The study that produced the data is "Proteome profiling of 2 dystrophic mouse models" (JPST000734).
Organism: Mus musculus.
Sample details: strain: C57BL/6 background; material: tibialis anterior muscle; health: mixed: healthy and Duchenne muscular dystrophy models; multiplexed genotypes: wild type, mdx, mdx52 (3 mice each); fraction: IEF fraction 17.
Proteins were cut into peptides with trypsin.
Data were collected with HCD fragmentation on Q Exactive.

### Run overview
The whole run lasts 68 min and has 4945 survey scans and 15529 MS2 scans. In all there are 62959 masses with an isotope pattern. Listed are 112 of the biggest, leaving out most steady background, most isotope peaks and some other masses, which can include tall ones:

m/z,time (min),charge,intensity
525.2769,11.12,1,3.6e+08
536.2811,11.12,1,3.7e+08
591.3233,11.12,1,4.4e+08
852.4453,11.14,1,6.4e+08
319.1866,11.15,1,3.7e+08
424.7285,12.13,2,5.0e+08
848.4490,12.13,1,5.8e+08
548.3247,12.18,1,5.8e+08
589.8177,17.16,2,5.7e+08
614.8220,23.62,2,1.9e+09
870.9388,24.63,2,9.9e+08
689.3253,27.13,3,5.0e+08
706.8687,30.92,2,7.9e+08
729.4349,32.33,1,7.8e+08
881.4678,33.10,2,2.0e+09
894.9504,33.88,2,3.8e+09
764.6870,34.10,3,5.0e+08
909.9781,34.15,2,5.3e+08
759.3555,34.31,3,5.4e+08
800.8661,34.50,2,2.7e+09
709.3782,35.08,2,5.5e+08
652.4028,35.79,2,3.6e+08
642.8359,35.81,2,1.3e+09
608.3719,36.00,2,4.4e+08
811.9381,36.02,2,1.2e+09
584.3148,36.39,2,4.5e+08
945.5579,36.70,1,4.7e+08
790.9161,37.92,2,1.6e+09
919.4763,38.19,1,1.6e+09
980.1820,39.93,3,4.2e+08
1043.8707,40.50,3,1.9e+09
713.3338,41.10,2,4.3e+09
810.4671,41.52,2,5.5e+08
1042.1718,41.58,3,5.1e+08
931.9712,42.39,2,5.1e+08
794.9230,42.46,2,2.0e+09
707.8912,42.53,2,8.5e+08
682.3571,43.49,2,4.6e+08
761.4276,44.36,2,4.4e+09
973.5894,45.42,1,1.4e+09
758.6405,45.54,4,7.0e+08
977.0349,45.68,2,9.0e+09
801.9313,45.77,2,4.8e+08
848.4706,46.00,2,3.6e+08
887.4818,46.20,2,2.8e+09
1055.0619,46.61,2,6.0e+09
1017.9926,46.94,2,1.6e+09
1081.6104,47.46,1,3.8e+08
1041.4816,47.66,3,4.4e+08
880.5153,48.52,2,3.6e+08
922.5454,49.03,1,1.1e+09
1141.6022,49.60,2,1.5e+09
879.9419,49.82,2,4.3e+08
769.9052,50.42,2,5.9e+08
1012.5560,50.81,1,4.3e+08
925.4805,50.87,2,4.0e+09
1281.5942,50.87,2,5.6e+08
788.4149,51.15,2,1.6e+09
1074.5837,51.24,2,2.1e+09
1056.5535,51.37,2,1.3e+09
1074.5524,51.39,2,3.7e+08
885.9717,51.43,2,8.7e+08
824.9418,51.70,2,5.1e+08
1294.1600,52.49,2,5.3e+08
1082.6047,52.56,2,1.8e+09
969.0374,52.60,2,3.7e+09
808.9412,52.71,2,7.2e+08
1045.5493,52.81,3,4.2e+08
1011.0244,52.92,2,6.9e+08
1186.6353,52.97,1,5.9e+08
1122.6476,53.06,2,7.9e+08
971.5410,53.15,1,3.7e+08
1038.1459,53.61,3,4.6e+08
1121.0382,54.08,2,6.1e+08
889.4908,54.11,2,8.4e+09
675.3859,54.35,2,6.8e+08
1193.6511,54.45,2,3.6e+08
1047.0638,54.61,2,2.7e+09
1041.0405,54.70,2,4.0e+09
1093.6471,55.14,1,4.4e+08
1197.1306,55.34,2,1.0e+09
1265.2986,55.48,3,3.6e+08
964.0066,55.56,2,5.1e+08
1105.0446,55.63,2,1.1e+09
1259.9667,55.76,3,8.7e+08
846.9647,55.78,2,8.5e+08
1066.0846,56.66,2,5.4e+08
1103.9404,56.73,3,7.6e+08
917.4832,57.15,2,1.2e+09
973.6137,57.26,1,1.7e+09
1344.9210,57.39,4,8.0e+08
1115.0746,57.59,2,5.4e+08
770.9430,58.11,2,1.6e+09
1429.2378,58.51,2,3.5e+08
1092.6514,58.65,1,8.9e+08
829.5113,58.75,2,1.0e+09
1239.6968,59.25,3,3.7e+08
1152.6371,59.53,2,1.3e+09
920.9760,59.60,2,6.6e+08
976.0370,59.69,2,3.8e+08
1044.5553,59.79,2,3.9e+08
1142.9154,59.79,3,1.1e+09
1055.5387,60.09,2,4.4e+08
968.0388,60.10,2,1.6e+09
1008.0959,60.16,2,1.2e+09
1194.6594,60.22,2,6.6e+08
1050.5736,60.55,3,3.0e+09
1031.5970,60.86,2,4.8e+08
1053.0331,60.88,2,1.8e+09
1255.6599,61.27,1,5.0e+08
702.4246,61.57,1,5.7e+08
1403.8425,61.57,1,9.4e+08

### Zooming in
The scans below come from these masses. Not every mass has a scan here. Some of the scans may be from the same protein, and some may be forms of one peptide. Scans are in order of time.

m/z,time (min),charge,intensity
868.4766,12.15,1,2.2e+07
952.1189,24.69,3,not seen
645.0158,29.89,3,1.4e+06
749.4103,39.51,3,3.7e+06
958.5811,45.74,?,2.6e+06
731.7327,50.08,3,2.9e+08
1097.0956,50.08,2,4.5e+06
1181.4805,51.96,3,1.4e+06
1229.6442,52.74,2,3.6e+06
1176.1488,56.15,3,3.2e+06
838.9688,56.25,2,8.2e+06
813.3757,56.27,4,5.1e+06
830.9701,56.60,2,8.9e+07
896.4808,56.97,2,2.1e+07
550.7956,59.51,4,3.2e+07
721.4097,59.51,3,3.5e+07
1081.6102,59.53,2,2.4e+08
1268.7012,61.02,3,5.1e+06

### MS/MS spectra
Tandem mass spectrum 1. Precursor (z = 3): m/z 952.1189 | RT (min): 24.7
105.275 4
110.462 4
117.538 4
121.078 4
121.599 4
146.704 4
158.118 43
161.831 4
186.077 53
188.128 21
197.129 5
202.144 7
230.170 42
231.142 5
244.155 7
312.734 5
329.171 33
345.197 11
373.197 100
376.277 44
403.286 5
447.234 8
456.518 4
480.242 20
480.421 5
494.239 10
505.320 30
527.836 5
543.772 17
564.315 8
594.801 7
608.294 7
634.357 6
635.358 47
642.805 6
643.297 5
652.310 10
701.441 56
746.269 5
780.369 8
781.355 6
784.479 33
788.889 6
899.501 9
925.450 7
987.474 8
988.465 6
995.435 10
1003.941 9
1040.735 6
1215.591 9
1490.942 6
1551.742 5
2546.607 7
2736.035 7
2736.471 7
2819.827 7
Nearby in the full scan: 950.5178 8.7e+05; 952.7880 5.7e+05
Candidates:
1. [TMT6plex]-DRNENEVESTSSANEDM[Oxidation]PVEK[TMT6plex] | 0.90
Interpreted peaks:
701.441 y4
376.277 y1
230.170 cleaved tag
784.479 y5-CH4SO
505.320 y2
543.772 b7++
345.197 b1
494.239 b6++
995.435 b16-NH3++
1003.941 b16++
1215.591 b8
899.501 y6-CH4SO
987.474 b6
780.369 b12-H2O++
608.294 b8++
244.155 y2-H2O++
642.805 b9-H2O++
643.297 b9-NH3++

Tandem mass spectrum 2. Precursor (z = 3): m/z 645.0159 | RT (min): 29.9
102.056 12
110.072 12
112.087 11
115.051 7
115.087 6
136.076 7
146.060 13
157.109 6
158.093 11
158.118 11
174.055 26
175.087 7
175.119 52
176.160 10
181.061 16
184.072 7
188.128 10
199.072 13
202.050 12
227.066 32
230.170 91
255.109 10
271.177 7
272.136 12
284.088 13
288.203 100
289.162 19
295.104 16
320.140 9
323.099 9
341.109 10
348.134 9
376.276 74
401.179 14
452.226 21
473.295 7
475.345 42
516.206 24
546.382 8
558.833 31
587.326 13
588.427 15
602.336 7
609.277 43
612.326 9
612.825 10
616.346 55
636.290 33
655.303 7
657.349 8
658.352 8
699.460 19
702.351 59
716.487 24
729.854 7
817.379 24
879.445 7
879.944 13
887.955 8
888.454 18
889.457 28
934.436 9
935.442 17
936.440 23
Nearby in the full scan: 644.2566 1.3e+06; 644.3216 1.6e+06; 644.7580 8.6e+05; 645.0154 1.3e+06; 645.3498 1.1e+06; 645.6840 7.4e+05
Candidates:
1. [TMT6plex]-EK[Succinyl]DDREDQLVK[TMT6plex] | 0.90
Interpreted peaks:
230.170 cleaved tag
376.276 y1
702.351 b3
616.346 y8++
609.277 b7++
475.345 y2
558.833 y7++
716.487 y4
817.379 b4
516.206 int(DDRE)
699.460 y4-NH3
588.427 y3
401.179 int(DRE)
587.326 b2
102.056 imm. E
112.087 imm. R-NH3
729.854 b9++

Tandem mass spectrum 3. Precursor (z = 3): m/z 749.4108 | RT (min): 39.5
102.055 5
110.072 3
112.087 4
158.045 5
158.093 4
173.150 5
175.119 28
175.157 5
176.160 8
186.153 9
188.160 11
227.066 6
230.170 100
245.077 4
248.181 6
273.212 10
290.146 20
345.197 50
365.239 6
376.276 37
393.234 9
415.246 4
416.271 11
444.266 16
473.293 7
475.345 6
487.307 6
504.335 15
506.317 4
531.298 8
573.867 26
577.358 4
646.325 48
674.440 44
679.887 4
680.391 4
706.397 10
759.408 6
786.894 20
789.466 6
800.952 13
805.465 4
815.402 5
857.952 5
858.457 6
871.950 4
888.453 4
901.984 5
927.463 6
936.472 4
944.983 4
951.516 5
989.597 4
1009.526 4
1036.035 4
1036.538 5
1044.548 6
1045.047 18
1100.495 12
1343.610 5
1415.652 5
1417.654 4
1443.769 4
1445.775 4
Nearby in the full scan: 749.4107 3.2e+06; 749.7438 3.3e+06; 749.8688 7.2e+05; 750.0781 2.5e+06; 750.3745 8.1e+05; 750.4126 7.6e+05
Candidates:
1. [TMT6plex]-DVSDIED[Dehydrated]DK[TMT6plex]DGIQK[TMT6plex] | 0.45
2. [TMT6plex]-DVSDIEDD[Dehydrated]K[TMT6plex]DGIQK[TMT6plex] | 0.45
Interpreted peaks for the leading candidate:
230.170 cleaved tag
345.197 b1
646.325 b4
674.440 y4
376.276 y1
573.867 y6++
786.894 b10++
444.266 b2
504.335 y2
800.952 y10++
1100.495 b8
416.271 a2
531.298 b3
473.293 int(DK[TMT6plex])
789.466 y5
927.463 b13-NH3++
487.307 y2-NH3
858.457 y11++
227.066 int(ED[Dehydrated])
759.408 b5
102.055 imm. E
951.516 y13++
815.402 b11++
901.984 y12++
871.950 b12++
888.453 b6
680.391 y8++ 13C
679.887 y8++

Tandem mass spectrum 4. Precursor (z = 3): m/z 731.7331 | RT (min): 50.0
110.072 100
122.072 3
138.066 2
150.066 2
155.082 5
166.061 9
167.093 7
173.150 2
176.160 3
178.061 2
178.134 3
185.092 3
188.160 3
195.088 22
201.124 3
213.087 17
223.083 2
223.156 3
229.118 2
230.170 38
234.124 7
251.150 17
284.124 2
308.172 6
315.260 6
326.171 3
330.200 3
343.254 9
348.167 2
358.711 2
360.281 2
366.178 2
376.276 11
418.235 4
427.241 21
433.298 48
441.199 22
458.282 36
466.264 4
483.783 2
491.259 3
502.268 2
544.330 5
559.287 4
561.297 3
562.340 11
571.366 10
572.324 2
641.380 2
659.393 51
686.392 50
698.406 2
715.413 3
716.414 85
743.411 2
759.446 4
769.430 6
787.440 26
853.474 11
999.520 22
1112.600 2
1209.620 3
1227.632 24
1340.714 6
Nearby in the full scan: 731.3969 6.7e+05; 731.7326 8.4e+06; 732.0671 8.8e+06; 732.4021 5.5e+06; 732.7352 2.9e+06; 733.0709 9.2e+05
Candidates:
1. [TMT6plex]-LDIDTPDIDIHGPEGK[TMT6plex] | 0.99
Interpreted peaks:
110.072 imm. H
716.414 y5
659.393 y4
686.392 b4
433.298 y2
230.170 cleaved tag
458.282 b2
787.440 b5
1227.632 b9
441.199 int(PDID)
195.088 int(HG)
999.520 b7
427.241 y6++
213.087 int(PD)
251.150 int(IH)
853.474 y6
562.340 y3
376.276 y1
571.366 b3
343.254 b1
167.093 int(HG-CO)
1340.714 b10
769.430 b5-H2O
308.172 int(IHG)
315.260 a1
544.330 y3-H2O
155.082 int(GP)
418.235 y6-H2O++
759.446 a5
330.200 y4++
223.156 int(IH-CO)
326.171 int(PDI)
201.124 int(DI-CO)
185.092 int(PD-CO)
1209.620 b9-H2O
284.124 int(GPE)
229.118 int(DI)
698.406 y5-H2O
358.711 y5++
366.178 int(DIH)
641.380 y4-H2O
483.783 y7++
1112.600 b8

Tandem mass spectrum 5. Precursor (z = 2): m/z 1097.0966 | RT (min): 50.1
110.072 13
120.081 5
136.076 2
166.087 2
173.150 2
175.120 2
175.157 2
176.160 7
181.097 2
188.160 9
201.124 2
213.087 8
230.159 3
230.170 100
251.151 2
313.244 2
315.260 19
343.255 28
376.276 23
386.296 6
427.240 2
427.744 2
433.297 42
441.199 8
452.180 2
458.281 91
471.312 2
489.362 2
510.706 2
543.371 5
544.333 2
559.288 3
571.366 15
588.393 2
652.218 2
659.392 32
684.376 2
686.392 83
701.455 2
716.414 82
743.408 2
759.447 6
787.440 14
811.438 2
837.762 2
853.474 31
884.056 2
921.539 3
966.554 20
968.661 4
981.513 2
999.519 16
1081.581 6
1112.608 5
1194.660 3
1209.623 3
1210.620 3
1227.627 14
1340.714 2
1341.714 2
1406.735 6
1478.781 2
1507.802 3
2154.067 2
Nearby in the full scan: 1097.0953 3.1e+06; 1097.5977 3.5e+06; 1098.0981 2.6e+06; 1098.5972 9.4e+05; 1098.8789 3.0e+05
Same neutral mass as scan 4, at another charge and at about the same time. Recurring here: that scan's b8, b9, b10, y1, y2, y4, y5 and y6.
Candidates:
1. [TMT6plex]-LDIDTPDIDIHGPEGK[TMT6plex] | 0.99
Interpreted peaks:
230.170 cleaved tag
458.281 b2
686.392 b4
716.414 y5
433.297 y2
659.392 y4
853.474 y6
343.255 b1
376.276 y1
966.554 y7
315.260 a1
999.519 b7
571.366 b3
787.440 b5
1227.627 b9
110.072 imm. H
441.199 int(PDID)
213.087 int(PD)
759.447 a5
1081.581 y8
543.371 a3
1112.608 b8
1194.660 y9
1507.802 y12
1210.620 b9-H2O 13C
1209.623 b9-H2O
251.151 int(IH)
1340.714 b10
1341.714 b10 13C
981.513 b7-H2O
544.333 y3-H2O

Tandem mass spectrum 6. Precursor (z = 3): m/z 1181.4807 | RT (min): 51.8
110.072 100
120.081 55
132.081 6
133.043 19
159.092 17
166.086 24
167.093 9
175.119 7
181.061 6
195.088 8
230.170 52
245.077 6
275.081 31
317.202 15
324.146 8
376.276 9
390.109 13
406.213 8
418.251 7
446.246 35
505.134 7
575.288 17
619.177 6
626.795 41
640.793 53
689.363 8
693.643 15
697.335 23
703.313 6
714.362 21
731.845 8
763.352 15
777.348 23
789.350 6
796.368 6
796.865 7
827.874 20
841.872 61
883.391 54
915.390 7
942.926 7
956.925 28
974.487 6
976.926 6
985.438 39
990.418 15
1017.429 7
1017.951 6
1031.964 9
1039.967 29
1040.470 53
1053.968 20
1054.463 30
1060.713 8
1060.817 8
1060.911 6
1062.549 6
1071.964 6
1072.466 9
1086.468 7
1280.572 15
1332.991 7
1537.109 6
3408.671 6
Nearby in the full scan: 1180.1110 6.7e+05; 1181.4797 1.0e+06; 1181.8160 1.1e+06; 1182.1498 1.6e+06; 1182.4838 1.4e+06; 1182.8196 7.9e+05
Candidates:
1. [TMT6plex]-SEERPYC[Carbamidomethyl]EIC[Carbamidomethyl]EM[Oxidation]FGHWATNC[Carbamidomethyl]NDDETF | 0.90
Interpreted peaks:
110.072 imm. H
841.872 b11++
120.081 imm. F
640.793 b8++
230.170 cleaved tag
446.246 b2
275.081 int(NC[Carbamidomethyl])
166.086 y1
697.335 b9++
777.348 b10++
714.362 b4-NH3
133.043 imm. C(cam)
159.092 imm. W
575.288 b3
317.202 b1
1280.572 b8
390.109 int(C[Carbamidomethyl]ND)
167.093 int(GH-CO)
324.146 int(HW)
406.213 b5-NH3++
195.088 int(GH)
505.134 int(C[Carbamidomethyl]NDD)
418.251 a2
1017.429 b14++
915.390 b12++
245.077 int(DE)
974.487 b6-NH3

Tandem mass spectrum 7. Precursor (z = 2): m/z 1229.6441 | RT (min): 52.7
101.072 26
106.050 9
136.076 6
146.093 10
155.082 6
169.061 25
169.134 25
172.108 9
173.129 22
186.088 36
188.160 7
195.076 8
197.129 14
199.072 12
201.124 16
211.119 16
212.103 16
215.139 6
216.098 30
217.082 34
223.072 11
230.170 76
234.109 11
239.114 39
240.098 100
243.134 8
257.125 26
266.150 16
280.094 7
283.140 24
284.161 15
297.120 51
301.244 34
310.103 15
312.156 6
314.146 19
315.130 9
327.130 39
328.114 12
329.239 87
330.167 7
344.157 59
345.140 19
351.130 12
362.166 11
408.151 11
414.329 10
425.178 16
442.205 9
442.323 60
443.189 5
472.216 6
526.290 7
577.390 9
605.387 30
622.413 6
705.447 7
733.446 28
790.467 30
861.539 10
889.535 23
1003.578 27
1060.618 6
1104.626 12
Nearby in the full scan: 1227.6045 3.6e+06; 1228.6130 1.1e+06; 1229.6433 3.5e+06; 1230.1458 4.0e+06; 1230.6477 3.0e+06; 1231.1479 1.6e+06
Candidates:
1. [TMT6plex]-VIYQGVNTPGQPVSLEGQQQS | 0.99
Interpreted peaks:
329.239 b1
230.170 cleaved tag
442.323 b2
344.157 y3-H2O
297.120 int(EGQ-H2O)
301.244 a1
217.082 y2-NH3
605.387 b3
216.098 y2-H2O
790.467 b5
733.446 b4
1003.578 b7
101.072 imm. Q
283.140 int(PGQ)
889.535 b6
314.146 int(GQQ)
345.140 y3-NH3
266.150 int(PVS-H2O)
284.161 int(PVS)
1104.626 b8
362.166 y3
234.109 y2
414.329 a2
861.539 a6
315.130 int(EGQ)
442.205 int(GQQQ)
106.050 y1
577.390 a3
705.447 a4
330.167 int(SLE)
526.290 int(PVSLE)
312.156 int(SLE-H2O)
136.076 imm. Y
472.216 y4-H2O
443.189 int(EGQQ)

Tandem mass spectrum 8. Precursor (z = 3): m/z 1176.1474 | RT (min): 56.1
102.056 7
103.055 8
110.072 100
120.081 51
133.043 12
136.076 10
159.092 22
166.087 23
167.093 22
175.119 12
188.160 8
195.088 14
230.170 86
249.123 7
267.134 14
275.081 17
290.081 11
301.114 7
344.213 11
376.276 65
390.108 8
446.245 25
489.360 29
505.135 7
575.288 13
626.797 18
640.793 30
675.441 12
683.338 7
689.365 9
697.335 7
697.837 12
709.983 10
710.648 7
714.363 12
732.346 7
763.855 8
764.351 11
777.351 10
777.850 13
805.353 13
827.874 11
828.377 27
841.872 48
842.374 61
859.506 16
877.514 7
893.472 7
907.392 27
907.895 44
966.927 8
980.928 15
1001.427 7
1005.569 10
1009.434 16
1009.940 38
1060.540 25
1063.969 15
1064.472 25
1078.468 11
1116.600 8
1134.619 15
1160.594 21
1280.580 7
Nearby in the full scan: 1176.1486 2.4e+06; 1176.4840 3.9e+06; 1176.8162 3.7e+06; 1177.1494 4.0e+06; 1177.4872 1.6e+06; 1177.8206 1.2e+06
Against scan 6, this peptide measures about 16.00 Da lighter. Shared peaks include that scan's b2, b3, b8, b8++, b9++, b10++, b11++ and y1. Moved by the same mass, divided by the ion's charge: that scan's b12++ to 907.392, b14++ to 1009.434.
Candidates:
1. [TMT6plex]-SEERPYC[Carbamidomethyl]EIC[Carbamidomethyl]EMFGHWATNC[Carbamidomethyl]NDDETF | 0.90
Interpreted peaks:
110.072 imm. H
230.170 cleaved tag
842.374 b11++ 13C
120.081 imm. F
841.872 b11++
907.895 b12++ 13C
1009.940 b14++ 13C
640.793 b8++
907.392 b12++
446.245 b2
166.087 y1
159.092 imm. W
1009.434 b14++
980.928 b13++
267.134 y2
575.288 b3
777.850 b10++ 13C
133.043 imm. C(cam)
714.363 b4-NH3
697.837 b9++ 13C
136.076 imm. Y
777.351 b10++
390.108 int(C[Carbamidomethyl]ND)
1280.580 b8
697.335 b9++
102.056 imm. E
249.123 y2-H2O
505.135 int(C[Carbamidomethyl]NDD)

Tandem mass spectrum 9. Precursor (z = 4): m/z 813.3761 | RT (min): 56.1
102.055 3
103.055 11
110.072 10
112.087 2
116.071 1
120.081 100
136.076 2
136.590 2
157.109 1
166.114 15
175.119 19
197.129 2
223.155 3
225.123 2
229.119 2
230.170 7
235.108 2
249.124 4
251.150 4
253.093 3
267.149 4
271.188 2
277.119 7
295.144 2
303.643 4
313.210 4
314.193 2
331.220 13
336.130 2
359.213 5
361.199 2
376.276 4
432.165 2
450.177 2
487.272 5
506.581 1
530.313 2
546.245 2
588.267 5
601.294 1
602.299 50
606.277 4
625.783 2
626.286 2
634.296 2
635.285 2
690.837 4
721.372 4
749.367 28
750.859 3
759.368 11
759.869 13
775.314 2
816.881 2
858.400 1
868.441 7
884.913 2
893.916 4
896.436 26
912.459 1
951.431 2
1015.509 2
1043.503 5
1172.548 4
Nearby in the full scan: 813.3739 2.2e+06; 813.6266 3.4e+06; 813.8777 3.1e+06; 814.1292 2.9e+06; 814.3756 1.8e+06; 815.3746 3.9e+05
Candidates:
1. [TMT6plex]-EQDFFFELDAM[Oxidation]DHLQSFIADC[Carbamidomethyl]DRR | 0.99
Interpreted peaks:
120.081 imm. F
602.299 b3
749.367 b4
896.436 b5
175.119 y1
166.114 y2++
331.220 y2
759.869 y12++ 13C
759.368 y12++
110.072 imm. H
868.441 a5
277.119 int(FE)
230.170 cleaved tag
487.272 b2
588.267 y4-H2O
1043.503 b6
359.213 b1
303.643 y4++
606.277 y4
690.837 y11++
249.124 int(FE-CO)
251.150 int(HL)
1172.548 b7
313.210 y2-H2O
267.149 int(FF-CO)
721.372 a4
253.093 int(DH)
750.859 y12-NH3++
223.155 int(HL-CO)
102.055 imm. E
112.087 imm. R-NH3
314.193 y2-NH3
626.286 y10-NH3++ 13C
1015.509 a6
295.144 int(FF)
634.296 y10++
775.314 y6-NH3
816.881 y13++
625.783 y10-NH3++
432.165 int(C[Carbamidomethyl]DR)
229.119 int(LD)
235.108 int(SF)
157.109 y1-H2O
506.581 y12+++

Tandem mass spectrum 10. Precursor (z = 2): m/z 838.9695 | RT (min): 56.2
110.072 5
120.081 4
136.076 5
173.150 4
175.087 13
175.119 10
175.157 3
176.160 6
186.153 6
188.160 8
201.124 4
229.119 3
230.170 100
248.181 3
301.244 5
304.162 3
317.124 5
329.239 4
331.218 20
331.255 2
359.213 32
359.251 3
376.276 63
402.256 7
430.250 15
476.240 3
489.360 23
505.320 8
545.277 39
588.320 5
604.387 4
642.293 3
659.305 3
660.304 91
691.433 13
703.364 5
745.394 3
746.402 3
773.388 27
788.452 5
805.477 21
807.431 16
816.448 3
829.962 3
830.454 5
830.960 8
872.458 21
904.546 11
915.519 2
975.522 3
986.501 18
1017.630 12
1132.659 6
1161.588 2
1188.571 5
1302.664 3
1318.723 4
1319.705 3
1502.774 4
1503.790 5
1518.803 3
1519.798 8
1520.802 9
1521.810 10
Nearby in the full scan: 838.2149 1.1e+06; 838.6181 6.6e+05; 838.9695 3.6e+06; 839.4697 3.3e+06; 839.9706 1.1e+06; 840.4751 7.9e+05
Candidates:
1. [TMT6plex]-EADDIVNW[Oxidation]LK[TMT6plex] | 0.90
Interpreted peaks:
230.170 cleaved tag
660.304 b4
376.276 y1
545.277 b3
359.213 b1
773.388 b5
489.360 y2
805.477 y4
872.458 b6
331.218 a1
986.501 b7
430.250 b2
691.433 y3
1017.630 y6
904.546 y5
830.960 precursor-NH3++ 13C
402.256 a2
1132.659 y7
830.454 precursor-NH3++
788.452 y4-NH3
1188.571 b8
317.124 int(NW[Oxidation])
201.124 int(DI-CO)
1318.723 y9
642.293 b4-H2O
829.962 precursor-H2O++
745.394 a5
359.251 y1-NH3
229.119 int(DI)

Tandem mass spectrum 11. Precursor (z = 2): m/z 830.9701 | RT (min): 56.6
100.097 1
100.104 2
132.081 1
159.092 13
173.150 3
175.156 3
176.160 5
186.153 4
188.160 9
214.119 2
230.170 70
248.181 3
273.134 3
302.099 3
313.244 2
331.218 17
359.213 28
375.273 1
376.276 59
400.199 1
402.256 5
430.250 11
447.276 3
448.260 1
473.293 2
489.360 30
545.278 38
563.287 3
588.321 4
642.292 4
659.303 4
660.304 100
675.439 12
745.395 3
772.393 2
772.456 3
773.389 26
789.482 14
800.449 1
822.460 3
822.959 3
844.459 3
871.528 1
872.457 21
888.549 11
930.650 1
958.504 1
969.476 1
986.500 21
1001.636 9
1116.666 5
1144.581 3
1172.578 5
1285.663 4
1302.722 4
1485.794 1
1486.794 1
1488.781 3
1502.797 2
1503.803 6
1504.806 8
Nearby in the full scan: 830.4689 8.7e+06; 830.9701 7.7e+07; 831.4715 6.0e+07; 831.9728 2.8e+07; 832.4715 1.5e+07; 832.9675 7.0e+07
Compared with scan 10, this peptide measures about 16.00 Da lighter. Recurring here: that scan's b2, b3, b4, b5, b6, b7, y1 and y2. Shifted by that mass: scan 10's b8 to 1172.578, y3 to 675.439, y4 to 789.482, y5 to 888.549, y6 to 1001.636.
Candidates:
1. [TMT6plex]-EADDIVNWLK[TMT6plex] | 0.99
Interpreted peaks:
660.304 b4
230.170 cleaved tag
376.276 y1
545.278 b3
489.360 y2
359.213 b1
773.389 b5
986.500 b7
872.457 b6
331.218 a1
789.482 y4
159.092 imm. W
675.439 y3
888.549 y5
430.250 b2
1001.636 y6
1116.666 y7
1172.578 b8
402.256 a2
1285.663 b9
1302.722 y9
642.292 b4-H2O
844.459 a6
1144.581 a8
822.959 precursor-NH3++ 13C
745.395 a5
822.460 precursor-NH3++
302.099 int(ADD)
772.456 y4-NH3
214.119 int(VN)
958.504 a7
400.199 int(VNW)
871.528 y5-NH3
969.476 b7-NH3

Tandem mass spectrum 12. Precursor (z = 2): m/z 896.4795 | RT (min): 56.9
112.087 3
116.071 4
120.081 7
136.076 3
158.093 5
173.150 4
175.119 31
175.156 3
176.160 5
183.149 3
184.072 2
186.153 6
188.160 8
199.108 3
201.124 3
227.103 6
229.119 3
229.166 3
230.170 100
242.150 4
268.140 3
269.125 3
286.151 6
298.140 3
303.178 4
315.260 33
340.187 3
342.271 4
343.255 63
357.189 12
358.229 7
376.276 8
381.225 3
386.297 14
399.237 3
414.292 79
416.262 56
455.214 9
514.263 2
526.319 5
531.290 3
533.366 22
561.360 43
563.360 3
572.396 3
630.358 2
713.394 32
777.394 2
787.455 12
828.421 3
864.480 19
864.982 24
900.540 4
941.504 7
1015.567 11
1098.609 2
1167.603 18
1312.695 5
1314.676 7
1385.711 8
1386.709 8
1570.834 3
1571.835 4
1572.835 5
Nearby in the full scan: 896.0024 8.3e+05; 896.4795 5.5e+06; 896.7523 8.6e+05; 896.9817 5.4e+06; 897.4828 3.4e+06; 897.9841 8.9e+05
Candidates:
1. [TMT6plex]-LAFPELDM[Oxidation]VDLQR | 0.99
Interpreted peaks:
230.170 cleaved tag
414.292 b2
343.255 b1
416.262 y3
561.360 b3
315.260 a1
713.394 y6-CH4SO
175.119 y1
864.982 precursor-CH4SO++ 13C
533.366 a3
864.480 precursor-CH4SO++
1167.603 y10-CH4SO
386.297 a2
787.455 b5
1015.567 b7
455.214 int(PELD)
1386.709 y12-CH4SO 13C
1385.711 y12-CH4SO
941.504 y8-CH4SO
120.081 imm. F
1314.676 y11-CH4SO
227.103 int(PE)
286.151 y2-NH3
158.093 y1-NH3
1312.695 b10-CH4SO
303.178 y2
900.540 b6
242.150 int(LQ)
340.187 int(PEL)
201.124 int(LD-CO)
828.421 y7-CH4SO
199.108 int(PE-CO)
112.087 imm. R-NH3
531.290 y4
229.119 int(LD)
399.237 y3-NH3
1098.609 b8-CH4SO
777.394 y6
514.263 y4-NH3
630.358 y5

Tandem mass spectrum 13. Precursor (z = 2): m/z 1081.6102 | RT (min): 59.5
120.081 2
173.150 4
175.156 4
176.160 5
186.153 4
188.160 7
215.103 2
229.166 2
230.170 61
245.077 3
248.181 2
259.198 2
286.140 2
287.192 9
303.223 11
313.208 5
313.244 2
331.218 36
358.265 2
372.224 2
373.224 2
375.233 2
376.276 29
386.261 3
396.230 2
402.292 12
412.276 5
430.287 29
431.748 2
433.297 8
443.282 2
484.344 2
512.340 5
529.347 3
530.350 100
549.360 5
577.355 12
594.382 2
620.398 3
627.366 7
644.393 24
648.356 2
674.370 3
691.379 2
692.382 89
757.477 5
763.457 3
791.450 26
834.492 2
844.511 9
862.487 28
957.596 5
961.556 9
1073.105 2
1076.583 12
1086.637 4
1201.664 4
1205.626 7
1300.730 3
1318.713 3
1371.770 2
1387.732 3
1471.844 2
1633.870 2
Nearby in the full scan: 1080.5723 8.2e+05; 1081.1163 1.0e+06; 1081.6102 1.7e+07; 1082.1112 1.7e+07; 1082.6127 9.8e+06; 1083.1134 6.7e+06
Candidates:
1. [TMT6plex]-TVFDVAVDELSLNPGK[TMT6plex] | 0.99
Interpreted peaks:
530.350 y3
692.382 b4
230.170 cleaved tag
331.218 b1
430.287 b2
376.276 y1
862.487 b6
791.450 b5
644.393 y4
1076.583 b8
577.355 b3
402.292 a2
303.223 a1
844.511 y6
961.556 b7
433.297 y2
627.366 y4-NH3
1205.626 b9
512.340 y3-H2O
412.276 b2-H2O
549.360 a3
757.477 y5
957.596 y7
1201.664 y9
1086.637 y8
1318.713 b10
245.077 int(DE)
674.370 b4-H2O
763.457 a5
1387.732 b11-H2O
1300.730 y10
286.140 int(DVA)
120.081 imm. F
358.265 y1-H2O
1371.770 y11
834.492 a6
215.103 int(DV)
1073.105 precursor-NH3++

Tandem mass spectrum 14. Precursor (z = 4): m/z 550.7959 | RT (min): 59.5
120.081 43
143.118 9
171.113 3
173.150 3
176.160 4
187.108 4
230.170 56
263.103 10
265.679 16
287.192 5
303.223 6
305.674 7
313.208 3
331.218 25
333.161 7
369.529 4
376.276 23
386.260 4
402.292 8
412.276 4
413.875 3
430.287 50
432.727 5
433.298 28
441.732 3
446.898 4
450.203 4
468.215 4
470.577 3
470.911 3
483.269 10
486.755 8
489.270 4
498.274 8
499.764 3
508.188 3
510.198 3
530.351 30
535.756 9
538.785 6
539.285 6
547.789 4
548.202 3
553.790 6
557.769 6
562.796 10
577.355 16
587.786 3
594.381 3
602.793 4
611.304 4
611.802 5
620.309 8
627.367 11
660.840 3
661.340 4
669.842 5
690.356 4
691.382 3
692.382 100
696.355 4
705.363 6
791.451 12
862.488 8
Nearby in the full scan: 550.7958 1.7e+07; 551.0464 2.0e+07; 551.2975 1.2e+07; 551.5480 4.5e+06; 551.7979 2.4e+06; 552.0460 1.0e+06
Candidates: no confident match

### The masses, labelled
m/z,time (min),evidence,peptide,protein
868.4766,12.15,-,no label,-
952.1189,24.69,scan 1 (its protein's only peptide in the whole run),[TMT6plex]-DRNENEVESTSSANEDM[Oxidation]PVEK[TMT6plex],Rxra (rests on one peptide)
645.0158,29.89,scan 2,[TMT6plex]-EK[Succinyl]DDREDQLVK[TMT6plex],Clip1
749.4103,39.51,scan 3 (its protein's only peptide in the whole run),[TMT6plex]-DVSDIED[Dehydrated]DK[TMT6plex]DGIQK[TMT6plex] (site uncertain),Hk2 (rests on one peptide)
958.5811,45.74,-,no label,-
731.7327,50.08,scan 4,[TMT6plex]-LDIDTPDIDIHGPEGK[TMT6plex],Ahnak
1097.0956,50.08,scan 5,[TMT6plex]-LDIDTPDIDIHGPEGK[TMT6plex],Ahnak
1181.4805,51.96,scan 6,[TMT6plex]-SEERPYC[Carbamidomethyl]EIC[Carbamidomethyl]EM[Oxidation]FGHWATNC[Carbamidomethyl]NDDETF,Clip1
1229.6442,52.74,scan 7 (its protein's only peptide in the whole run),[TMT6plex]-VIYQGVNTPGQPVSLEGQQQS,Mybpc1 (rests on one peptide)
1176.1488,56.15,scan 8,[TMT6plex]-SEERPYC[Carbamidomethyl]EIC[Carbamidomethyl]EMFGHWATNC[Carbamidomethyl]NDDETF,Clip1
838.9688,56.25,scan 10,[TMT6plex]-EADDIVNW[Oxidation]LK[TMT6plex],P4hb
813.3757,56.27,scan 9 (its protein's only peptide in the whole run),[TMT6plex]-EQDFFFELDAM[Oxidation]DHLQSFIADC[Carbamidomethyl]DRR,Luc7l2 (rests on one peptide)
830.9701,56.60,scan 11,[TMT6plex]-EADDIVNWLK[TMT6plex],P4hb
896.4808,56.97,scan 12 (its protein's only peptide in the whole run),[TMT6plex]-LAFPELDM[Oxidation]VDLQR,Hdhd5 (rests on one peptide)
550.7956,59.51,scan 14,no label,-
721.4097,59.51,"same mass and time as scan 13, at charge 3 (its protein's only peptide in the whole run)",[TMT6plex]-TVFDVAVDELSLNPGK[TMT6plex],Hk2 (rests on one peptide)
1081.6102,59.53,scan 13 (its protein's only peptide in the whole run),[TMT6plex]-TVFDVAVDELSLNPGK[TMT6plex],Hk2 (rests on one peptide)
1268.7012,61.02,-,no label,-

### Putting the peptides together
- Scans 2, 6 and 8: 2 peptides of CAP-Gly domain-containing linker protein 1 (Clip1, Q922J3). These scans cover residues 864-874 and 1366-1391 of its 1391 residues.
- Scans 3 and 13: 2 peptides of Hexokinase-2 (Hk2, O08528). These scans cover residues 338-351 and 723-738 of its 917 residues.